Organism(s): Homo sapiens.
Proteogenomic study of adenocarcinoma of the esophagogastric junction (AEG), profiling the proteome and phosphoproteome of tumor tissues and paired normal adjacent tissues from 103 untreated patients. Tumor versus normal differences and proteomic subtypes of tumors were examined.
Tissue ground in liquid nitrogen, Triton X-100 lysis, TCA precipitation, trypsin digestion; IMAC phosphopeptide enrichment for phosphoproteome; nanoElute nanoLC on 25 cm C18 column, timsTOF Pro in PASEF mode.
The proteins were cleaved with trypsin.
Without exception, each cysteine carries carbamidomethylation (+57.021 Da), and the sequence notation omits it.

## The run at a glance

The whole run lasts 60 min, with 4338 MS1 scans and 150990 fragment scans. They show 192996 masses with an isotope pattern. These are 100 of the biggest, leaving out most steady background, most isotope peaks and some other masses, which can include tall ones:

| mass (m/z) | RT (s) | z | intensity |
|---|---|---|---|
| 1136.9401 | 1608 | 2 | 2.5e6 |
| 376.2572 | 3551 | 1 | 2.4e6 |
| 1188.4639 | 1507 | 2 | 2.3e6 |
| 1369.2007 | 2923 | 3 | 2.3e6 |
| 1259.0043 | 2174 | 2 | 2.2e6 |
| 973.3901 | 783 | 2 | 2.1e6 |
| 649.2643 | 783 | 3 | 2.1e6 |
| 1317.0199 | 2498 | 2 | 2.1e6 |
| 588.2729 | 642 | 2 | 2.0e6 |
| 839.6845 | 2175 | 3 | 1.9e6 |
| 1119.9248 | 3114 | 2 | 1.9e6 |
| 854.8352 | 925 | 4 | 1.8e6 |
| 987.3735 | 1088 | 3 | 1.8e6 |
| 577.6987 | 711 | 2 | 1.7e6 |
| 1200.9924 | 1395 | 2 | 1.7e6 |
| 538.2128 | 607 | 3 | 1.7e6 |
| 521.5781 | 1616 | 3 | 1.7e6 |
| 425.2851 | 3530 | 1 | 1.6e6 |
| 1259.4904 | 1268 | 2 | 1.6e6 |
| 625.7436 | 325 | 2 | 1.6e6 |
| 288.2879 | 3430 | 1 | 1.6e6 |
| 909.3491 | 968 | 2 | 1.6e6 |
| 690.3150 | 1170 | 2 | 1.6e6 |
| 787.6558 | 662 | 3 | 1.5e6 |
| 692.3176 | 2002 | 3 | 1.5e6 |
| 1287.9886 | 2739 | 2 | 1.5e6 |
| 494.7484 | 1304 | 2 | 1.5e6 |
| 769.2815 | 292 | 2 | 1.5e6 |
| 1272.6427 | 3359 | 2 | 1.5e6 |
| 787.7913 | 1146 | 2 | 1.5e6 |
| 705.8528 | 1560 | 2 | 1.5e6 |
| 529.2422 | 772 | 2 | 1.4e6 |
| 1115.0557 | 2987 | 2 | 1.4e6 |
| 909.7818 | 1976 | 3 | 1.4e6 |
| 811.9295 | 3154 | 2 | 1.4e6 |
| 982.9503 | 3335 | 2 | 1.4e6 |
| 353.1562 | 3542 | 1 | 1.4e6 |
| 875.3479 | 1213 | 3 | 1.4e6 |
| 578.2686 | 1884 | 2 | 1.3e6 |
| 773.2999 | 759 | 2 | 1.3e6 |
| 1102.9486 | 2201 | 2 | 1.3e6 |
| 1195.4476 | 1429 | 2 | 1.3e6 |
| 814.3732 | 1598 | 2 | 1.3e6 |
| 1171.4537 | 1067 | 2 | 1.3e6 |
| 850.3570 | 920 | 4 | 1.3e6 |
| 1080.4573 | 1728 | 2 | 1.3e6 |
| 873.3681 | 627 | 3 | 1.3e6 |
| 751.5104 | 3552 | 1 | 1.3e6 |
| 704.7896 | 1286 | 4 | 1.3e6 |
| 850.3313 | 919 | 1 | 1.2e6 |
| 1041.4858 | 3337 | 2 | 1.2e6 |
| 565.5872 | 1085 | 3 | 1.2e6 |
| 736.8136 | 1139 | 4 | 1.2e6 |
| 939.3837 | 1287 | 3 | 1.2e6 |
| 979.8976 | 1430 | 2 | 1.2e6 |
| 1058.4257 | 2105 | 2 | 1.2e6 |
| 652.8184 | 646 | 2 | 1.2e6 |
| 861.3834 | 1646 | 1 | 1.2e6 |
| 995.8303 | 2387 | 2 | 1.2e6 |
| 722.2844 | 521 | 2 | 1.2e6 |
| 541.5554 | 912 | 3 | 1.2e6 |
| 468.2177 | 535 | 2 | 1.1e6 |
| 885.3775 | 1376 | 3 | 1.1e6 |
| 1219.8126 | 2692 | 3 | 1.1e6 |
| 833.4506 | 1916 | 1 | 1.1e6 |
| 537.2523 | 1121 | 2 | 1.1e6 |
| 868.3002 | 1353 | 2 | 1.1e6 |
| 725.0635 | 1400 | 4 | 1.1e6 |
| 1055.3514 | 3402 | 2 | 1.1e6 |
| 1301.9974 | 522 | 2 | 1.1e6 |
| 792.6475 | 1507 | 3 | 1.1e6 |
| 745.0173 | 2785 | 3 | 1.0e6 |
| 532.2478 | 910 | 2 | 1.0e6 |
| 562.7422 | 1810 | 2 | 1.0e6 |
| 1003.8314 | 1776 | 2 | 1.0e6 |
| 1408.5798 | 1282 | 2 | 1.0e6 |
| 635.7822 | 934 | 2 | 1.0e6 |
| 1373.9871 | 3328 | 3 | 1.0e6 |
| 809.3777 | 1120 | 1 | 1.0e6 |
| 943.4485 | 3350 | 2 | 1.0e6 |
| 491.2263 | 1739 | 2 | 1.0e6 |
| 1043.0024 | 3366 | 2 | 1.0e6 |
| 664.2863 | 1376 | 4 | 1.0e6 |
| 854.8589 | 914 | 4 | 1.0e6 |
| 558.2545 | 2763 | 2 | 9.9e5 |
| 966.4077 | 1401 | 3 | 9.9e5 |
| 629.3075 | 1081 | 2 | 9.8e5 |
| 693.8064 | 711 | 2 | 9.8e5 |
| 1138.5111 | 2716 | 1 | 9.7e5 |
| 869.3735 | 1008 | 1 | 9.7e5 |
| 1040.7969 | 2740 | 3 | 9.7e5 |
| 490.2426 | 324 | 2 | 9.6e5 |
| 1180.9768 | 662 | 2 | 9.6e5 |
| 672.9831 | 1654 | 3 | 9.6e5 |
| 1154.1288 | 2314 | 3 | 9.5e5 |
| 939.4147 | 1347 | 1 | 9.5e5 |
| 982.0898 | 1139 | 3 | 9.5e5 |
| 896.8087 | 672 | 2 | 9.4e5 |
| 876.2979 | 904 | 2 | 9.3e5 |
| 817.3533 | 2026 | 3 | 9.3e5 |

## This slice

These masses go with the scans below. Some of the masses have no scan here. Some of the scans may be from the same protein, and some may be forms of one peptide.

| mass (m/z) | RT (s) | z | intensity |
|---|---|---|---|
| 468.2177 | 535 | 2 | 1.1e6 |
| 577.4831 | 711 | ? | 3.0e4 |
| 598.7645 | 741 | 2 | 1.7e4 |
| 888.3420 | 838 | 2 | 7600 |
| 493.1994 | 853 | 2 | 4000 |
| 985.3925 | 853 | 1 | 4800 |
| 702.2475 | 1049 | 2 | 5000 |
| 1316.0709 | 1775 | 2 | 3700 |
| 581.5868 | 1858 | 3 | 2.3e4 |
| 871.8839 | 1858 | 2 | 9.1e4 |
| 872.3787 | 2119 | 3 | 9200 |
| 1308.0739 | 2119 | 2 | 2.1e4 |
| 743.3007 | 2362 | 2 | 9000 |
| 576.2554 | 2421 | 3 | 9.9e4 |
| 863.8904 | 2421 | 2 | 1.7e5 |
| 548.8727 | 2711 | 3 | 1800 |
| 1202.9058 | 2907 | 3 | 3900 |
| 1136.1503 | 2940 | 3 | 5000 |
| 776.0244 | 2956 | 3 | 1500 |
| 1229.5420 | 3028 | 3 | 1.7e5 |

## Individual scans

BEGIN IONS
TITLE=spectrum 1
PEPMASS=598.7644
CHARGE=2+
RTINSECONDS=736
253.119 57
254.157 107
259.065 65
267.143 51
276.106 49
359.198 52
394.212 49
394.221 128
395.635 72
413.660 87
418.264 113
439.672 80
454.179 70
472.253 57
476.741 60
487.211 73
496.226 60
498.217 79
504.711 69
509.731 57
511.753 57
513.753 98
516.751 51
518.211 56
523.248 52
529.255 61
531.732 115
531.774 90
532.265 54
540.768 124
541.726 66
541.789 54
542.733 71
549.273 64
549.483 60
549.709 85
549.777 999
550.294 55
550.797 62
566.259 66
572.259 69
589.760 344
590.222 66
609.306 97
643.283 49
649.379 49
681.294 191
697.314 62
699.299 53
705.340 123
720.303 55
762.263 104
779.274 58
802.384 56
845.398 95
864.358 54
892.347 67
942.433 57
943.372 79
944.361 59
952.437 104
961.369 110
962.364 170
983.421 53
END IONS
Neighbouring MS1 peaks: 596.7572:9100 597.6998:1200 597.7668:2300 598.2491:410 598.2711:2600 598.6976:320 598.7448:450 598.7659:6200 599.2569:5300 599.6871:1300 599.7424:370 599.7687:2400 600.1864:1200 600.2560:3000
Annotated peaks:
y4+ 418.264
y7+ +GDD 705.340
y9+ +AS(ph) 943.372
b2+ +RP 254.157
b7+ 779.274
b8+ +L 892.347
y9-H3PO4+ 845.398
b4-H3PO4+ 394.221
b6-H3PO4+ 566.259
b7-H3PO4+ 681.294
b9-H2O+ 961.369
b9-NH3+ 962.364
b10-H3PO4+ 952.437
a8+ 864.358
prec-H3PO4++ 549.777
prec-H2O++ 589.760
First choice: RPAS(ph)GDDLSAK
Estimated probability: 0.99
From: DCN1-like protein 4 (DCUN1D4, Q92564)

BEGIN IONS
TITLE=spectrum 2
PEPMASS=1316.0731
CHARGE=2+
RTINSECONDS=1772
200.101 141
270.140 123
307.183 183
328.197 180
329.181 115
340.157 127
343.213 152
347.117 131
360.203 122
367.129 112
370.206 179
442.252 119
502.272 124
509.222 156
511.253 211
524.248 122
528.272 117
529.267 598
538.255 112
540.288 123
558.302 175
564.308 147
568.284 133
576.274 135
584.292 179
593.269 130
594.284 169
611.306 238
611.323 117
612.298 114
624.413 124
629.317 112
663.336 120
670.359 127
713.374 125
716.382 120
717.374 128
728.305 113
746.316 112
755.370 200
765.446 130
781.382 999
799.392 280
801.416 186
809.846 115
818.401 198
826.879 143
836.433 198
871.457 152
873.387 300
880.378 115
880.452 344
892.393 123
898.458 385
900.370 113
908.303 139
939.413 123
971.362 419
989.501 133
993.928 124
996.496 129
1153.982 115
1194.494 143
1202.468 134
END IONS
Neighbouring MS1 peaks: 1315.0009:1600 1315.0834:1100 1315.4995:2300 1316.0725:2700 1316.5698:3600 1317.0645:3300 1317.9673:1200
Annotated peaks:
y8+ 971.362
b2+ +AQ 200.101
b4+ +AV 370.206
b6+ +AS 528.272
b7+ +T 629.317
y5-H3PO4+ 529.267
y8-H3PO4+ 873.387
b6-NH3+ 511.253
b7-H2O+ 611.306
b7-NH3+ 612.298
b9-H2O+ 799.392
b10-H2O+ 898.458
b11-NH3+ 996.496
internal AVAS 329.181
First choice: AQAVASTSTVPSPSQTM(ox)PSCTS(ph)PSR
Estimated probability: 0.55
Alternative assignments: AQAVASTSTVPSPSQTM(ox)PSCTSPS(ph)R - 0.30
Same sequence; the site is what is uncertain.
From: AN1-type zinc finger protein 2B (ZFAND2B, Q8WV99)

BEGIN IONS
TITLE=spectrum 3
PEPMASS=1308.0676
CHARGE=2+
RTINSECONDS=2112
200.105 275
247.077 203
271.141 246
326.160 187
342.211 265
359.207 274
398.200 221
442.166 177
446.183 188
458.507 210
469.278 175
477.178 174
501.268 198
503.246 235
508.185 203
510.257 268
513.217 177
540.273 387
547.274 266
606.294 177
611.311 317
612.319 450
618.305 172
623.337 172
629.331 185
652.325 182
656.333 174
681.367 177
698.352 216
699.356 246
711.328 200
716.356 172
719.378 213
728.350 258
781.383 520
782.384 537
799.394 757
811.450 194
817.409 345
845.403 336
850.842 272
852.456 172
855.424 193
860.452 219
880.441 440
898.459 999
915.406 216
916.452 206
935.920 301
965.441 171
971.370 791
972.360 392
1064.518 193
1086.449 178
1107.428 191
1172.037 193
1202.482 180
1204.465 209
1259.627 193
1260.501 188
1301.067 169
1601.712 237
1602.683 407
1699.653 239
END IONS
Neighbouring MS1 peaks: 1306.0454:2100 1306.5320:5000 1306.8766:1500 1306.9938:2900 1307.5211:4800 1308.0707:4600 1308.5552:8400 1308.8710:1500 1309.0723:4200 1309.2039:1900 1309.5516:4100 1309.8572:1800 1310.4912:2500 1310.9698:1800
Annotated peaks:
y3+ +PSR 359.207
y8+ 971.370
y15+ 1699.653
b2+ +AQ 200.105
b3+ +A 271.141
b7+ 629.331
b8+ +S 716.356
b9+ +T 817.409
y4-H2O+ 508.185
y15-H3PO4+ 1601.712
b6-H2O+ 510.257
b7-H2O+ 611.311
b8-H2O+ 698.352
b9-H2O+ 799.394
b10-H2O+ 898.459
First choice: AQAVASTSTVPSPSQTMPSCTS(ph)PSR
Estimated probability: 0.75
Alternative assignments: AQAVASTSTVPSPSQTMPSCT(ph)SPSR - 0.05; AQAVASTSTVPSPSQTMPS(ph)CTSPSR - 0.05
Same sequence; the site is what is uncertain.
From: AN1-type zinc finger protein 2B (ZFAND2B, Q8WV99)

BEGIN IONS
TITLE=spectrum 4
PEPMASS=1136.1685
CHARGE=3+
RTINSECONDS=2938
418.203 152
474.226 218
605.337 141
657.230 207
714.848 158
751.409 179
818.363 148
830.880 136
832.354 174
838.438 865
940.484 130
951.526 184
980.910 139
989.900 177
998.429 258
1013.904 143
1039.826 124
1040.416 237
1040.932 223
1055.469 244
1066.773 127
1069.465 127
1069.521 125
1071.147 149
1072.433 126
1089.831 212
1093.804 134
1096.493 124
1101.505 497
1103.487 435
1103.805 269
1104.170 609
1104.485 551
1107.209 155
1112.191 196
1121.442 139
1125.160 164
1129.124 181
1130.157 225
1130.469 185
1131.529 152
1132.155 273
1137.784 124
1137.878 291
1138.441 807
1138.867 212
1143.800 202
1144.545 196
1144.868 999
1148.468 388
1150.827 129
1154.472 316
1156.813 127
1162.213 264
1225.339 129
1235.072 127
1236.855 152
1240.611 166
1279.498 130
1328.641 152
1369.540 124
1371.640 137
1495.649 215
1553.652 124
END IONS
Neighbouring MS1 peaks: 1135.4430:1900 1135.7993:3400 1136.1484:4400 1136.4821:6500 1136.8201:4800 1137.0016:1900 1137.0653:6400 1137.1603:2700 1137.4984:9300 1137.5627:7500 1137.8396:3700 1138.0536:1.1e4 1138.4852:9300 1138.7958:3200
Annotated peaks:
y7+ 751.409
y8+ +S 838.438
y9+ +I 951.526
y12+ +SSD 1240.611
y14++ +TS 714.848
y24++ 1235.072
y28++ 1495.649
y30+++ +TD 1069.465
b15++ 832.354
b18++ +DAE 989.900
b19++ +T 1040.416
b18-H2O++ 980.910
prec-H3PO4+++ 1103.487
prec-H2O+++ 1130.157
First choice: SLTDPS(ph)QESHTEAISDAETSSSDISFSGIATR
Estimated probability: 0.45
Alternative assignments: S(ph)LTDPSQESHTEAISDAETSSSDISFSGIATR - 0.20; SLTDPSQES(ph)HTEAISDAETSSSDISFSGIATR - 0.10; SLT(ph)DPSQESHTEAISDAETSSSDISFSGIATR - 0.05
Same sequence; the site is what is uncertain.
From: Deoxynucleotidyltransferase terminal-interacting protein 2 (DNTTIP2, Q5QJE6), if the peptide is right

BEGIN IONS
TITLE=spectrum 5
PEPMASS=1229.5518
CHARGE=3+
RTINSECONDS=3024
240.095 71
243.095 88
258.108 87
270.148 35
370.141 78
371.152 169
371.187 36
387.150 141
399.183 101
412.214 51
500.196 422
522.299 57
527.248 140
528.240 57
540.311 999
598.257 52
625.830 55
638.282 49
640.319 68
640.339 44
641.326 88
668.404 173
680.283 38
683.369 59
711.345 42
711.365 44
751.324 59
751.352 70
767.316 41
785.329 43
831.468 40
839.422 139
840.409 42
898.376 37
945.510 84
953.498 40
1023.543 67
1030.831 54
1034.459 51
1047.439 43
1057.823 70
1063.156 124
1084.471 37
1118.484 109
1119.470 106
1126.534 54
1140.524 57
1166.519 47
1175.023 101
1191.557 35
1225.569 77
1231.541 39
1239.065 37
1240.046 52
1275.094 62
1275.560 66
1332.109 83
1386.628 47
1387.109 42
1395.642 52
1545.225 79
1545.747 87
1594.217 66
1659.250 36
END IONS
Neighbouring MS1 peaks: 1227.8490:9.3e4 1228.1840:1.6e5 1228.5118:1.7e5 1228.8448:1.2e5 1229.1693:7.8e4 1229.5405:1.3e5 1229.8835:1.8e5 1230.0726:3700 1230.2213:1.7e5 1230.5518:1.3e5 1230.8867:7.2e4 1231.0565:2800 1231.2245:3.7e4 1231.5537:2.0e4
Annotated peaks:
y5+ 540.311
y6+ +K 668.404
y7+ +Y 831.468
y8+ +N 945.510
y17++ 1047.439
y19++ +AA 1118.484
y20++ +I 1175.023
y21++ +Q 1239.065
y28++ 1594.217
b2+ +(ac)-AE 243.095
b3+ +Q 371.152
b4+ +E 500.196
b8+ 898.376
y11-H3PO4++ 625.830
y20-NH3++ 1166.519
y22-H3PO4++ 1225.569
y24-NH3++ 1386.628
y28-H3PO4++ 1545.225
b6-H2O+ 680.283
b7-H2O+ 751.324
internal EQ-H2O 240.095
internal EQ 258.108
internal EQE 387.150
internal EPTA 399.183
First choice: (ac)-AEQEPTAEQLAQIAAENEEDEHS(ph)VNYKPPAQK
Estimated probability: 0.90
From: Rho GDP-dissociation inhibitor 1 (ARHGDIA, P52565)

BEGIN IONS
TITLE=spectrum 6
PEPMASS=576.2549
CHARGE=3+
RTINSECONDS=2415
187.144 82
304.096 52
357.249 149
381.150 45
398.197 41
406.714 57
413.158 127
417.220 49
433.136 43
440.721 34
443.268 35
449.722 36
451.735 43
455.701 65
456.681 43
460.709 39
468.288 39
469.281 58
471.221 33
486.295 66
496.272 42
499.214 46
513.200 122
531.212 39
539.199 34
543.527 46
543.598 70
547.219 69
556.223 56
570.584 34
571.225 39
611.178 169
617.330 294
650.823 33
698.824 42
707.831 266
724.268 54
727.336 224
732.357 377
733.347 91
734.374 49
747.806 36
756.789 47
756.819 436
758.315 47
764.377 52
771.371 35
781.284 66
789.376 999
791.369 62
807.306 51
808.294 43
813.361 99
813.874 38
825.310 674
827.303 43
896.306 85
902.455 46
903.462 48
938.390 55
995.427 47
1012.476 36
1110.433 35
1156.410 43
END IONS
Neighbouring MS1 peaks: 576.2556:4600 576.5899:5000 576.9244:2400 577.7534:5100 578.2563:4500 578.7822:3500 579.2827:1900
Annotated peaks:
y3+ +PLK 357.249
y4+ +E 486.295
y5+ +M 617.330
y6+ +D 732.357
y7+ +G 789.376
y8+ +L 902.455
y8++ 451.735
y13++ 756.819
y14++ +L 813.361
b7+ 825.310
b7++ 413.158
b8+ +L 938.390
b9+ +G 995.427
b10+ +D 1110.433
y7-H2O+ 771.371
y13-H3PO4++ 707.831
y13-H2O++ 747.806
y14-H3PO4++ 764.377
b7-H3PO4+ 727.336
b7-H2O+ 807.306
b7-NH3+ 808.294
b10-H3PO4+ 1012.476
b10-NH3++ 547.219
a2+ 187.144
prec-H3PO4+++ 543.598
prec-NH3+++ 570.584
internal GDM 304.096
internal GDME 433.136
internal MEPL 471.221
y8+ isotope 903.462
First choice: TLDRS(ph)GDLGDMEPLK
Estimated probability: 0.99
From: Catenin delta-1 (CTNND1, O60716)

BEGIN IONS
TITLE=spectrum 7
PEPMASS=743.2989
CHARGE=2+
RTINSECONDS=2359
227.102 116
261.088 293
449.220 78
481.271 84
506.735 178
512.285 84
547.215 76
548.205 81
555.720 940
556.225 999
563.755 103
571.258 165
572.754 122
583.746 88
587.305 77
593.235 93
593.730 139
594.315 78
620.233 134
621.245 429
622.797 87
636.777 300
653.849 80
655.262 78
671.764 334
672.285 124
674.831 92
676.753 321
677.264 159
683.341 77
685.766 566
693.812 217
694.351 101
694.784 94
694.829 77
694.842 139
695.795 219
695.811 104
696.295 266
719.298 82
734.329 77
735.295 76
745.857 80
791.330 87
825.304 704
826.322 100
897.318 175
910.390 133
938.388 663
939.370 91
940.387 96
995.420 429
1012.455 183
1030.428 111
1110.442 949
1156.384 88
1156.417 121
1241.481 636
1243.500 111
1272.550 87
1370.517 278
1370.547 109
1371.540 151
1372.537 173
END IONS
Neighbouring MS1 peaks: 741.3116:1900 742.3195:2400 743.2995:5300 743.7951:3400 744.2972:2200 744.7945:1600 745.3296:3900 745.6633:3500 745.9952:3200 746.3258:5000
Relative to scan 6, this peptide measures about 241.16 Da lighter. Shared peaks include that scan's b7+, b8+, b9+ and b10+. Shifted by that mass: scan 6's y7+ to 548.205 (y5+ here).
Annotated peaks:
y5+ 548.205
y10+ 1156.417
b7+ 825.304
b8+ +L 938.388
b9+ +G 995.420
b10+ +D 1110.442
b10++ 555.720
b11+ +M 1241.481
b11++ 621.245
b12+ +E 1370.517
b12++ 685.766
y2-H2O+ 227.102
b9-H3PO4++ 449.220
b10-H3PO4+ 1012.455
b10-H3PO4++ 506.735
b10-NH3++ 547.215
b12-H3PO4+ 1272.550
b12-H3PO4++ 636.777
b12-H2O++ 676.753
b12-NH3++ 677.264
internal ME 261.088
b10++ isotope 556.225
First choice: TLDRS(ph)GDLGDMEP
Estimated probability: 0.60
Alternative assignments: T(ph)LDRSGDLGDMEP - 0.35
Same sequence; the site is what is uncertain.
From: Catenin delta-1 (CTNND1, O60716)

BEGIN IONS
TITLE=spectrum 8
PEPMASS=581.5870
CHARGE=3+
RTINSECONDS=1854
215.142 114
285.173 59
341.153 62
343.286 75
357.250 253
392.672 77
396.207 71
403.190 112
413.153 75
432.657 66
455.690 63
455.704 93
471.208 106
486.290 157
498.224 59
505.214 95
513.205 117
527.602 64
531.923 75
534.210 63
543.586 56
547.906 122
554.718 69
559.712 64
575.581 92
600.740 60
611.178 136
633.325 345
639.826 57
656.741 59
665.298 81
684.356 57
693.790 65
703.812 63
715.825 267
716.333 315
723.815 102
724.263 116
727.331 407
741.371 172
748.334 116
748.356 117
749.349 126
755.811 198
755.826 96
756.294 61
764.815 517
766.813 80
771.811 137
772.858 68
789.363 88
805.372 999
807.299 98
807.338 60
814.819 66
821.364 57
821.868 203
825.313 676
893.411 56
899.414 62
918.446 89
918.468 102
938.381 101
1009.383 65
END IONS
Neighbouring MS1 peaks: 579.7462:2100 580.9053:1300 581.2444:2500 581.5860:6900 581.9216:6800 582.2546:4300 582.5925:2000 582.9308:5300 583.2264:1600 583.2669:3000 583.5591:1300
Relative to scan 6, this peptide measures about 16.00 Da heavier. The peaks in common include scan 6's b7+, b7++, b8+, y3+ and y4+. Moved by the same mass, divided by the ion's charge: scan 6's y5+ to 633.325, y6+ to 748.356, y7+ to 805.372, y8+ to 918.468, y13++ to 764.815.
Annotated peaks:
y3+ +PLK 357.250
y4+ +E 486.290
y5+ +M(ox) 633.325
y6+ +D 748.356
y7+ +G 805.372
y7++ 403.190
y8+ +L 918.468
y13++ 764.815
y14++ +L 821.364
y14+++ 547.906
b2+ +TL 215.142
b7+ 825.313
b7++ 413.153
b8+ +L 938.381
y6-CH4SO+ 684.356
y7-CH4SO+ 741.371
y13-H3PO4++ 715.825
y13-H2O++ 755.811
y13-NH3++ 756.294
y14-CH4SO++ 789.363
b7-H3PO4+ 727.331
b7-H2O+ 807.299
prec-H2O+++ 575.581
y13-H3PO4++ isotope 716.333
First choice: TLDRS(ph)GDLGDM(ox)EPLK
Estimated probability: 0.99
From: Catenin delta-1 (CTNND1, O60716)

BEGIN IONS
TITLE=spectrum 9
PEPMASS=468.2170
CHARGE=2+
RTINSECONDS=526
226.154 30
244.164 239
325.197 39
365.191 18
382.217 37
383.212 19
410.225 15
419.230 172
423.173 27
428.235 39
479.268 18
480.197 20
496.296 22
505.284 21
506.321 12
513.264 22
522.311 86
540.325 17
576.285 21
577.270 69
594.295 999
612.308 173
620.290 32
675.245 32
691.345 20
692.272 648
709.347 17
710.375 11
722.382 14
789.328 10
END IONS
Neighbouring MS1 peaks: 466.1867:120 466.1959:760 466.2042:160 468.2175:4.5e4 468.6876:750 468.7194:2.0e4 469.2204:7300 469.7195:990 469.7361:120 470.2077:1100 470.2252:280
Annotated peaks: none made
First choice: unknown

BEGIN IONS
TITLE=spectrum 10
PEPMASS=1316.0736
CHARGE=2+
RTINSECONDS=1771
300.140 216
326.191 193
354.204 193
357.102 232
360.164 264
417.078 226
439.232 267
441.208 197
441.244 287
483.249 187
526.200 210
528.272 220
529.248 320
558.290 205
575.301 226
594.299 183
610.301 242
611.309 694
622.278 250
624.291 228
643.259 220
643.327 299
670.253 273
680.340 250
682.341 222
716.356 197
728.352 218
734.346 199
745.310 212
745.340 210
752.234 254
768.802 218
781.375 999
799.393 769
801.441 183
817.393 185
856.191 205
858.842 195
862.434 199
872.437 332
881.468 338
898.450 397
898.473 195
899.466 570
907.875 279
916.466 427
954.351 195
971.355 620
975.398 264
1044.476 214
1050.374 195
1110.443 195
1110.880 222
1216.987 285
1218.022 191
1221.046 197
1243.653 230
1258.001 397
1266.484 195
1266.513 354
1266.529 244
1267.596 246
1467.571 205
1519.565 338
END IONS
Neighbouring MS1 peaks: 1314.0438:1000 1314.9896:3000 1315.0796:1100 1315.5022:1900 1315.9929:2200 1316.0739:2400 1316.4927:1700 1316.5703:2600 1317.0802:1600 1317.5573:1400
Annotated peaks:
y4+ 526.200
y8+ 971.355
y16++ 907.875
b5+ 441.244
b6+ +S 528.272
b8+ +TS 716.356
b9+ +T 817.393
b10+ +V 916.466
y8-NH3+ 954.351
b7-H2O+ 611.309
b9-H2O+ 799.393
b10-H2O+ 898.473
b14-NH3+ 1267.596
First choice: AQAVASTSTVPSPSQTM(ox)PSCTS(ph)PSR
Estimated probability: 0.50
Alternative assignments: AQAVASTSTVPSPSQTM(ox)PSCTSPS(ph)R - 0.40
Same sequence; the site is what is uncertain.
From: AN1-type zinc finger protein 2B (ZFAND2B, Q8WV99)

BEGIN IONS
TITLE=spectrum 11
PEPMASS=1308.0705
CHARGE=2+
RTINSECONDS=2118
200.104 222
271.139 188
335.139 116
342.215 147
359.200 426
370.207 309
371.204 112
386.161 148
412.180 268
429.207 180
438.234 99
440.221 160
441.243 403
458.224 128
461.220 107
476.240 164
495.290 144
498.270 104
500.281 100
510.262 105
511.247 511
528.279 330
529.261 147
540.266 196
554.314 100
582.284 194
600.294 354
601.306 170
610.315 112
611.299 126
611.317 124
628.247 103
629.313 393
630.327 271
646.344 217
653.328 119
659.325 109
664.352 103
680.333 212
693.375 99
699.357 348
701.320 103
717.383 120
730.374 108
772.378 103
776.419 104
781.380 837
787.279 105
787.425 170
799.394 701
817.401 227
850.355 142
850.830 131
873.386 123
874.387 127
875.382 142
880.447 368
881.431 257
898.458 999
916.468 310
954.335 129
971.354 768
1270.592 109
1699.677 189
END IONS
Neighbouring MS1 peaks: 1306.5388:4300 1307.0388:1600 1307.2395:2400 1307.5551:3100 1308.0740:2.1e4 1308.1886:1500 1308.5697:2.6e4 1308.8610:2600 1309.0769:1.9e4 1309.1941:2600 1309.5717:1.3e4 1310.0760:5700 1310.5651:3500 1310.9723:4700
Annotated peaks:
y3+ +PSR 359.200
y6+ +CTS(ph) 787.279
y8+ +PS 971.354
y15+ 1699.677
y15++ 850.355
b2+ +AQ 200.104
b3+ +A 271.139
b4+ +V 370.207
b5+ +A 441.243
b6+ +S 528.279
b7+ +T 629.313
b9+ +ST 817.401
b10+ +V 916.468
y8-H3PO4+ 873.386
y8-NH3+ 954.335
b6-H2O+ 510.262
b6-NH3+ 511.247
b7-H2O+ 611.317
b9-H2O+ 799.394
b10-H2O+ 898.458
a4+ 342.215
a6+ 500.281
y8-H3PO4+ isotope 874.387
First choice: AQAVASTSTVPSPSQTMPSCTS(ph)PSR
Estimated probability: 0.85
From: AN1-type zinc finger protein 2B (ZFAND2B, Q8WV99)

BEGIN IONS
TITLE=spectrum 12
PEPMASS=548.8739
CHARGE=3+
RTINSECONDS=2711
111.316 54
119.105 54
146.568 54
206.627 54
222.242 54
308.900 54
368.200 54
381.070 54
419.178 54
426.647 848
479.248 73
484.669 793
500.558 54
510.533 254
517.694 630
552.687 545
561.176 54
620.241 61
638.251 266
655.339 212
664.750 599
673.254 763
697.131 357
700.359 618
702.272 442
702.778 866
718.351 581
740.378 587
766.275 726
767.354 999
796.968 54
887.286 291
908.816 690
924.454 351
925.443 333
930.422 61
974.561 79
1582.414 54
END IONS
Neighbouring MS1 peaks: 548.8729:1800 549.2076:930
Annotated peaks: none made
First choice: unknown

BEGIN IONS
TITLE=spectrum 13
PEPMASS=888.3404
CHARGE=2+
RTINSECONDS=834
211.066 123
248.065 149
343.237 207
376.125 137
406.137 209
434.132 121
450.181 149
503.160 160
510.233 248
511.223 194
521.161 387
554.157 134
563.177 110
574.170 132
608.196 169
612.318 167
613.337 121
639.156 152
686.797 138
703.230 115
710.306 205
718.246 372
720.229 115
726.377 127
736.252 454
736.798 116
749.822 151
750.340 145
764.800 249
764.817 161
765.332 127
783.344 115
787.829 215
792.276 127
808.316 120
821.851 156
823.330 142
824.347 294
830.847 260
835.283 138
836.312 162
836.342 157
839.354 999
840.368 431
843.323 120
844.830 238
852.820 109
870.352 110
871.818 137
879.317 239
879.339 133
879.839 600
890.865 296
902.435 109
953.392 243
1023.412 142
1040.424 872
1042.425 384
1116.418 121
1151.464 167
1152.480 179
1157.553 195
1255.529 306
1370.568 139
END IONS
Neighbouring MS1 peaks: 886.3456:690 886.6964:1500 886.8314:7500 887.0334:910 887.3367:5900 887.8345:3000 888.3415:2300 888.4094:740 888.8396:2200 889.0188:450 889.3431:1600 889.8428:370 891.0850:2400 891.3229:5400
Annotated peaks:
y3+ +PVK 343.237
y4+ +S(ph) 510.233
y6+ +EA 710.306
y7+ +N 824.347
y8+ +E 953.392
y9+ +S 1040.424
y11+ +SQ 1255.529
y12+ +D 1370.568
y14++ +GT 764.817
y15++ +C 844.830
b4+ 406.137
b5+ +D 521.161
b6+ +S 608.196
b7+ +Q 736.252
y7-H3PO4+ 726.377
y9-NH3+ 1023.412
y10-NH3+ 1151.464
y11-H3PO4+ 1157.553
y15-NH3++ 836.312
b5-H2O+ 503.160
b7-H2O+ 718.246
prec-H3PO4++ 839.354
prec-H2O++ 879.339
prec-NH3++ 879.839
internal CGTD 434.132
First choice: SCGTDSQSENEAS(ph)PVK
Estimated probability: 0.99
From: AN1-type zinc finger protein 3 (ZFAND3, Q9H8U3)

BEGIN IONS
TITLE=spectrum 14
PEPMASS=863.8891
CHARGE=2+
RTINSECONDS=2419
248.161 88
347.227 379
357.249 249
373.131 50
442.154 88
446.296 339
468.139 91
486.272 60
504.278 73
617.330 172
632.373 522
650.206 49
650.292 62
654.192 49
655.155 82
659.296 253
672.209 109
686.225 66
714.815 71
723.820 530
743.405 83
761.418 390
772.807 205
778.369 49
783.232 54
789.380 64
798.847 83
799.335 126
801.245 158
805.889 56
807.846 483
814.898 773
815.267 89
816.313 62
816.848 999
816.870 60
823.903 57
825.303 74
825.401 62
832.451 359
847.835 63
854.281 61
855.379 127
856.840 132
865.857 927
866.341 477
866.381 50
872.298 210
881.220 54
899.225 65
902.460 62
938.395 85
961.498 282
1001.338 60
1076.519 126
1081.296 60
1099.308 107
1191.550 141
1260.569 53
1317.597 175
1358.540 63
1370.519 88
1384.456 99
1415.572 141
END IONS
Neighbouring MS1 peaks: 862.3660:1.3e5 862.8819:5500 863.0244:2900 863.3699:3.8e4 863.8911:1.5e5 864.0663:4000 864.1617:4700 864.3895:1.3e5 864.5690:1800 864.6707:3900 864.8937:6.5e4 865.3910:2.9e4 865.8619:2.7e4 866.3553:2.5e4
Same neutral mass as scan 6, at another charge and at about the same time. Shared peaks include scan 6's b7+, b8+, y3+, y5+, y7+ and y8+.
Annotated peaks:
y3+ +PLK 357.249
y5+ +ME 617.330
y7+ +GD 789.380
y8+ +L 902.460
b4+ 486.272
b7+ +S(ph)GD 825.303
b8+ +L 938.395
b12+ 1370.519
prec-H3PO4++ 814.898
prec-NH3++ 855.379
First choice: TLDRS(ph)GDLGDMEPLK
Estimated probability: 0.65
Alternative assignments: T(ph)LDRSGDLGDMEPLK - 0.20
Same sequence; the site is what is uncertain.
From: Catenin delta-1 (CTNND1, O60716)

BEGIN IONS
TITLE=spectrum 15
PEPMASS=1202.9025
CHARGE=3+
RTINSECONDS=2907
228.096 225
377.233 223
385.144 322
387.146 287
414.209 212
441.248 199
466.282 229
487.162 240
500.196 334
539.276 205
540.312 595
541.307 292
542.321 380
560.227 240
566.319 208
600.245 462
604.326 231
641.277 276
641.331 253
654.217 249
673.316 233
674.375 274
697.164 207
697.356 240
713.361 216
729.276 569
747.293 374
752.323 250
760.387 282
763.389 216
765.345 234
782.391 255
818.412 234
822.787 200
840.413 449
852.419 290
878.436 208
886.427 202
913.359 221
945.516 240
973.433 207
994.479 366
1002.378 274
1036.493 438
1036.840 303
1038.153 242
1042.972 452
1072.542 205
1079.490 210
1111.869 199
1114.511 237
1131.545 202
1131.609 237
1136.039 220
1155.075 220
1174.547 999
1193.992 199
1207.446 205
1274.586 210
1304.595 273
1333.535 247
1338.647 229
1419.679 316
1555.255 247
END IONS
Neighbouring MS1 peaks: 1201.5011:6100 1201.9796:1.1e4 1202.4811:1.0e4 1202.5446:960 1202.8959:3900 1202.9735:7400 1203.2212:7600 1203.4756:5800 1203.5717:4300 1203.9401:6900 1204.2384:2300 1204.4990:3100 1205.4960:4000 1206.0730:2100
Compared with scan 5, this peptide measures about 79.95 Da lighter. Shared peaks include that scan's b4+, y5+ and y8+.
Annotated peaks:
y5+ 540.312
y8+ +NYK 945.516
y10+ +SV 1131.609
y10++ 566.319
y18++ 1042.972
y25++ 1419.679
b4+ 500.196
First choice: (ac)-AEQEPTAEQLAQIAAENEEDEHSVNYKPPAQK
Estimated probability: 0.60
From: Rho GDP-dissociation inhibitor 1 (ARHGDIA, P52565), if the peptide is right

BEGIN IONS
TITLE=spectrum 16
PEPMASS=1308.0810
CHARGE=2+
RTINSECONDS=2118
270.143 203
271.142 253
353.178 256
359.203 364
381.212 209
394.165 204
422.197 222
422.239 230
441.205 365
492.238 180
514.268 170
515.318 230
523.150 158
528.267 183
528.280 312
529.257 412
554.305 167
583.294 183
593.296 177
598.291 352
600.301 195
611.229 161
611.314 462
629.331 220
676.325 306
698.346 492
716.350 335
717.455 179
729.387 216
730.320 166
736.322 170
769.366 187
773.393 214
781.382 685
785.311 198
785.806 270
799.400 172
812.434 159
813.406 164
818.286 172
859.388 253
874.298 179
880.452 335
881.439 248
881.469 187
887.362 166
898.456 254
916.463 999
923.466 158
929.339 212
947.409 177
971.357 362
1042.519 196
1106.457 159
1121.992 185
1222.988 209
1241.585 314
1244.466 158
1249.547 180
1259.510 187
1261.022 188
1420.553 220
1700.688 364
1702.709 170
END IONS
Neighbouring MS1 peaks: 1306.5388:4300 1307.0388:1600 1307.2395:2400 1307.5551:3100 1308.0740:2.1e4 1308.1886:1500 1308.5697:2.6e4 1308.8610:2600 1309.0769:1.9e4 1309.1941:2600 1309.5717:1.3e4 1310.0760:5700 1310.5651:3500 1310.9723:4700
The same precursor as scan 11 and at about the same time. Shared peaks include that scan's b3+, b6+, b10+, y3+ and y8+.
Annotated peaks:
y3+ +PSR 359.203
y7+ 874.298
y8+ +P 971.357
b3+ +AQA 271.142
b6+ +VAS 528.280
b7+ +T 629.331
b8+ +S 716.350
b10+ +TV 916.463
b4-NH3+ 353.178
b7-H2O+ 611.314
b8-H2O+ 698.346
b9-H2O+ 799.400
b10-H2O+ 898.456
internal VPSP 381.212
First choice: AQAVASTSTVPSPSQTMPSCTS(ph)PSR
Estimated probability: 0.80
Alternative assignments: AQAVASTSTVPSPSQTMPS(ph)CTSPSR - 0.05
Same sequence; the site is what is uncertain.
From: AN1-type zinc finger protein 2B (ZFAND2B, Q8WV99)

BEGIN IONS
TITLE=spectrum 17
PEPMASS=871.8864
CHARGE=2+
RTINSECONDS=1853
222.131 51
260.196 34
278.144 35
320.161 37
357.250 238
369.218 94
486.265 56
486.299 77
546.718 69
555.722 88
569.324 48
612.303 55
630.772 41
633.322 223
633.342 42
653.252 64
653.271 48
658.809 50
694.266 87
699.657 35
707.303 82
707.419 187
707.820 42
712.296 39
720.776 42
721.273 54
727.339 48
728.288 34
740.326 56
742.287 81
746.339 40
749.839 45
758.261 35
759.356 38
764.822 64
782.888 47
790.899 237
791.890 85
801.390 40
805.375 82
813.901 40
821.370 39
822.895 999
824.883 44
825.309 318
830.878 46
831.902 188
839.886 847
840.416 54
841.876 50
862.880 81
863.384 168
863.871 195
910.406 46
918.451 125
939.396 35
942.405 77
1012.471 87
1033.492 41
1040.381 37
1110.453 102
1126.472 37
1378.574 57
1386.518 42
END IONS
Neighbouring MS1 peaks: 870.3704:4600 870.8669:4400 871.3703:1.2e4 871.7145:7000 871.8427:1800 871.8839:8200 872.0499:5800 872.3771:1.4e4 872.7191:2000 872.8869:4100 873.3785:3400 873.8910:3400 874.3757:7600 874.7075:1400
Same neutral mass as scan 8, at another charge and at about the same time. Recurring here: that scan's b7+, y3+, y4+, y5+, y7+, y8+, y13++ and y14++.
Annotated peaks:
y2+ +LK 260.196
y3+ +P 357.250
y4+ +E 486.299
y5+ +M(ox) 633.322
y7+ +GD 805.375
y8+ +L 918.451
y9+ +D 1033.492
y12++ +RS(ph)G 707.303
y13++ +D 764.822
y14++ +L 821.370
b4+ 486.265
b5+ +S(ph) 653.271
b7+ +GD 825.309
b10+ +LGD 1110.453
b10++ 555.722
b12+ +M(ox)E 1386.518
b13++ +P 742.287
y5-CH4SO+ 569.324
b6-H3PO4+ 612.303
b7-H3PO4+ 727.339
b8-H3PO4+ 840.416
b10-H3PO4+ 1012.471
b10-H2O++ 546.718
b14-H3PO4++ 749.839
prec-H3PO4++ 822.895
prec-CH4SO++ 839.886
prec-H2O++ 862.880
prec-NH3++ 863.384
First choice: TLDRS(ph)GDLGDM(ox)EPLK
Estimated probability: 0.99
From: Catenin delta-1 (CTNND1, O60716)

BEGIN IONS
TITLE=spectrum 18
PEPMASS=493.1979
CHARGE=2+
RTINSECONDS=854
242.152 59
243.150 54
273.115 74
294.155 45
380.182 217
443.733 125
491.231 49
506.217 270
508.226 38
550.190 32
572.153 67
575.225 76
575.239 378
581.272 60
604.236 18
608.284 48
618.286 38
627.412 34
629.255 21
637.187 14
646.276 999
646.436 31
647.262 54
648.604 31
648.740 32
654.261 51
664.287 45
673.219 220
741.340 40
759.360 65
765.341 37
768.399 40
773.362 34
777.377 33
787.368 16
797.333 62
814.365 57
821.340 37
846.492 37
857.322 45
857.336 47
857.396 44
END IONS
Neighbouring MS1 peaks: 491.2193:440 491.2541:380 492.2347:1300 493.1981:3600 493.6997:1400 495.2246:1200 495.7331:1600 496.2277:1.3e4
Annotated peaks:
y4+ 506.217
y5+ +S(ph) 673.219
y7+ +LA 857.336
b3+ +GAL 242.152
y2-NH3+ 273.115
y5-H3PO4+ 575.239
y6-H3PO4+ 646.276
y7-H3PO4+ 759.360
y7-H3PO4++ 380.182
First choice: GALAS(ph)SEDR
Estimated probability: 0.95
From: Tapasin-related protein (TAPBPL, Q9BX59)

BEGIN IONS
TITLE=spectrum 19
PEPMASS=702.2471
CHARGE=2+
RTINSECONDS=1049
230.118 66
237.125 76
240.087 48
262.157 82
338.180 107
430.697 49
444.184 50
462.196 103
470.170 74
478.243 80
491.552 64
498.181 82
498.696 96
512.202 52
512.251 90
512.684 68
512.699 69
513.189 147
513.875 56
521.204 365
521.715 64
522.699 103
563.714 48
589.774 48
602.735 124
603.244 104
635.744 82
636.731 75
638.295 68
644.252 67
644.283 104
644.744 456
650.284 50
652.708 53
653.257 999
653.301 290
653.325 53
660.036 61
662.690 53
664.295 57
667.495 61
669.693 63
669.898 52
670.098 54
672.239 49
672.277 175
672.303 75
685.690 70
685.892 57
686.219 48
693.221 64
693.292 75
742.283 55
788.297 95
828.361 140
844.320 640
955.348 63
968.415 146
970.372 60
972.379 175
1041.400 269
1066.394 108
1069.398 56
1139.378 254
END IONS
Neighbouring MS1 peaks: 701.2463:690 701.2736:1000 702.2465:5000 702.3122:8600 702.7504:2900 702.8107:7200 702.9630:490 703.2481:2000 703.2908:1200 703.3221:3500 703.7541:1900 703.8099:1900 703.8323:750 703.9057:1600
Annotated peaks:
y4+ 512.251
y5+ +C 672.277
y7+ +GD 844.320
y8+ +Q 972.379
y9+ +S(ph) 1139.378
y8-NH3+ 955.348
y9-H3PO4+ 1041.400
y9-H3PO4++ 521.204
y10-H3PO4++ 602.735
b4-H3PO4+ 462.196
a2+ 237.125
prec-H3PO4++ 653.257
First choice: TYS(ph)QGDCSYSR
Estimated probability: 0.99
From: DnaJ homolog subfamily C member 30, mitochondrial (DNAJC30, Q96LL9)

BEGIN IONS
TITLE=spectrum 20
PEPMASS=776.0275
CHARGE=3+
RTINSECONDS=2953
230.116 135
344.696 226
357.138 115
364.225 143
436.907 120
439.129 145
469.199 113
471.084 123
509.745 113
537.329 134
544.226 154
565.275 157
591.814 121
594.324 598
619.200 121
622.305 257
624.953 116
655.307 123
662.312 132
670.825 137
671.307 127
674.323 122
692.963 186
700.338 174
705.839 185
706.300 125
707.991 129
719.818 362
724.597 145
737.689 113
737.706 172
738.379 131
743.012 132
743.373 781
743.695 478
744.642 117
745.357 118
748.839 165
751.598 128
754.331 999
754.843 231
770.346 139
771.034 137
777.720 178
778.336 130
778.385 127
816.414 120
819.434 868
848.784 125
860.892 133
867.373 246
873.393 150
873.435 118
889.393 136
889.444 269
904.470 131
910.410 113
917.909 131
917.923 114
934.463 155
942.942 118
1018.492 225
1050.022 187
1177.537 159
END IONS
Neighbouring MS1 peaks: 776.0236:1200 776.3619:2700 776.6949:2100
Annotated peaks:
y8+ 889.444
y9+ +E 1018.492
y9++ 509.745
y11++ +PQ 622.305
y13++ +PS(ph) 754.331
b5+ 594.324
b7+ +PQ 819.434
b17-H2O++ 917.909
b18-H3PO4++ 934.463
prec-H3PO4+++ 743.373
internal PQEGG 469.199
First choice: LHLETPQPS(ph)PQEGGSVDIWR
Estimated probability: 0.90
From: Cdc42 effector protein 2 (CDC42EP2, O14613)

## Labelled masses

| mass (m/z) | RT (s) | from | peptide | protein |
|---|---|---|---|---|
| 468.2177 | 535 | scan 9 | unknown | - |
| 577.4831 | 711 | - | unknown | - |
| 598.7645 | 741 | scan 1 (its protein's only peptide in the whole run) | RPAS(ph)GDDLSAK | DCUN1D4 (rests on one peptide) |
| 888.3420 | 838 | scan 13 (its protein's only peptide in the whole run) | SCGTDSQSENEAS(ph)PVK | ZFAND3 (rests on one peptide) |
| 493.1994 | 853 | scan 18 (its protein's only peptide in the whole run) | GALAS(ph)SEDR | TAPBPL (rests on one peptide) |
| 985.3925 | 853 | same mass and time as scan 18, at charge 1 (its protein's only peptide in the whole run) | GALAS(ph)SEDR | TAPBPL (rests on one peptide) |
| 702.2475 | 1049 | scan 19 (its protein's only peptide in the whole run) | TYS(ph)QGDCSYSR | DNAJC30 (rests on one peptide) |
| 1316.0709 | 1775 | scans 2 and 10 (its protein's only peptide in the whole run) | AQAVASTSTVPSPSQTM(ox)PSCTS(ph)PSR (site uncertain) | ZFAND2B (rests on one peptide) |
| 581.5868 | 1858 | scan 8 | TLDRS(ph)GDLGDM(ox)EPLK | CTNND1 |
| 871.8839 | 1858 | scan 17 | TLDRS(ph)GDLGDM(ox)EPLK | CTNND1 |
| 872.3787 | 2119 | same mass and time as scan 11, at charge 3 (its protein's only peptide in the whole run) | AQAVASTSTVPSPSQTMPSCTS(ph)PSR | ZFAND2B (rests on one peptide) |
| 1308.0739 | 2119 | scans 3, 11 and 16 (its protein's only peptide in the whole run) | AQAVASTSTVPSPSQTMPSCTS(ph)PSR | ZFAND2B (rests on one peptide) |
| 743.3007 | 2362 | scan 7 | TLDRS(ph)GDLGDMEP (site uncertain) | CTNND1 |
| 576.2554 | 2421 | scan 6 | TLDRS(ph)GDLGDMEPLK | CTNND1 |
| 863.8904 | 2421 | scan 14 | TLDRS(ph)GDLGDMEPLK (site uncertain) | CTNND1 |
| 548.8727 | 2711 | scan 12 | unknown | - |
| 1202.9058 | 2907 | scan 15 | (ac)-AEQEPTAEQLAQIAAENEEDEHSVNYKPPAQK (uncertain) | ARHGDIA, if the peptide is right |
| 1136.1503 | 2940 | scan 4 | SLTDPS(ph)QESHTEAISDAETSSSDISFSGIATR (only a guess) | DNTTIP2, if the peptide is right |
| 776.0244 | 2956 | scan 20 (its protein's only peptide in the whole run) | LHLETPQPS(ph)PQEGGSVDIWR | CDC42EP2 (rests on one peptide) |
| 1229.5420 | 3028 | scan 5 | (ac)-AEQEPTAEQLAQIAAENEEDEHS(ph)VNYKPPAQK | ARHGDIA |

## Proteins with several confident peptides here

- Scans 6, 7, 8, 14 and 17: 2 peptides of Catenin delta-1 (CTNND1, O60716). These scans cover residues 916-930 of its 968 residues.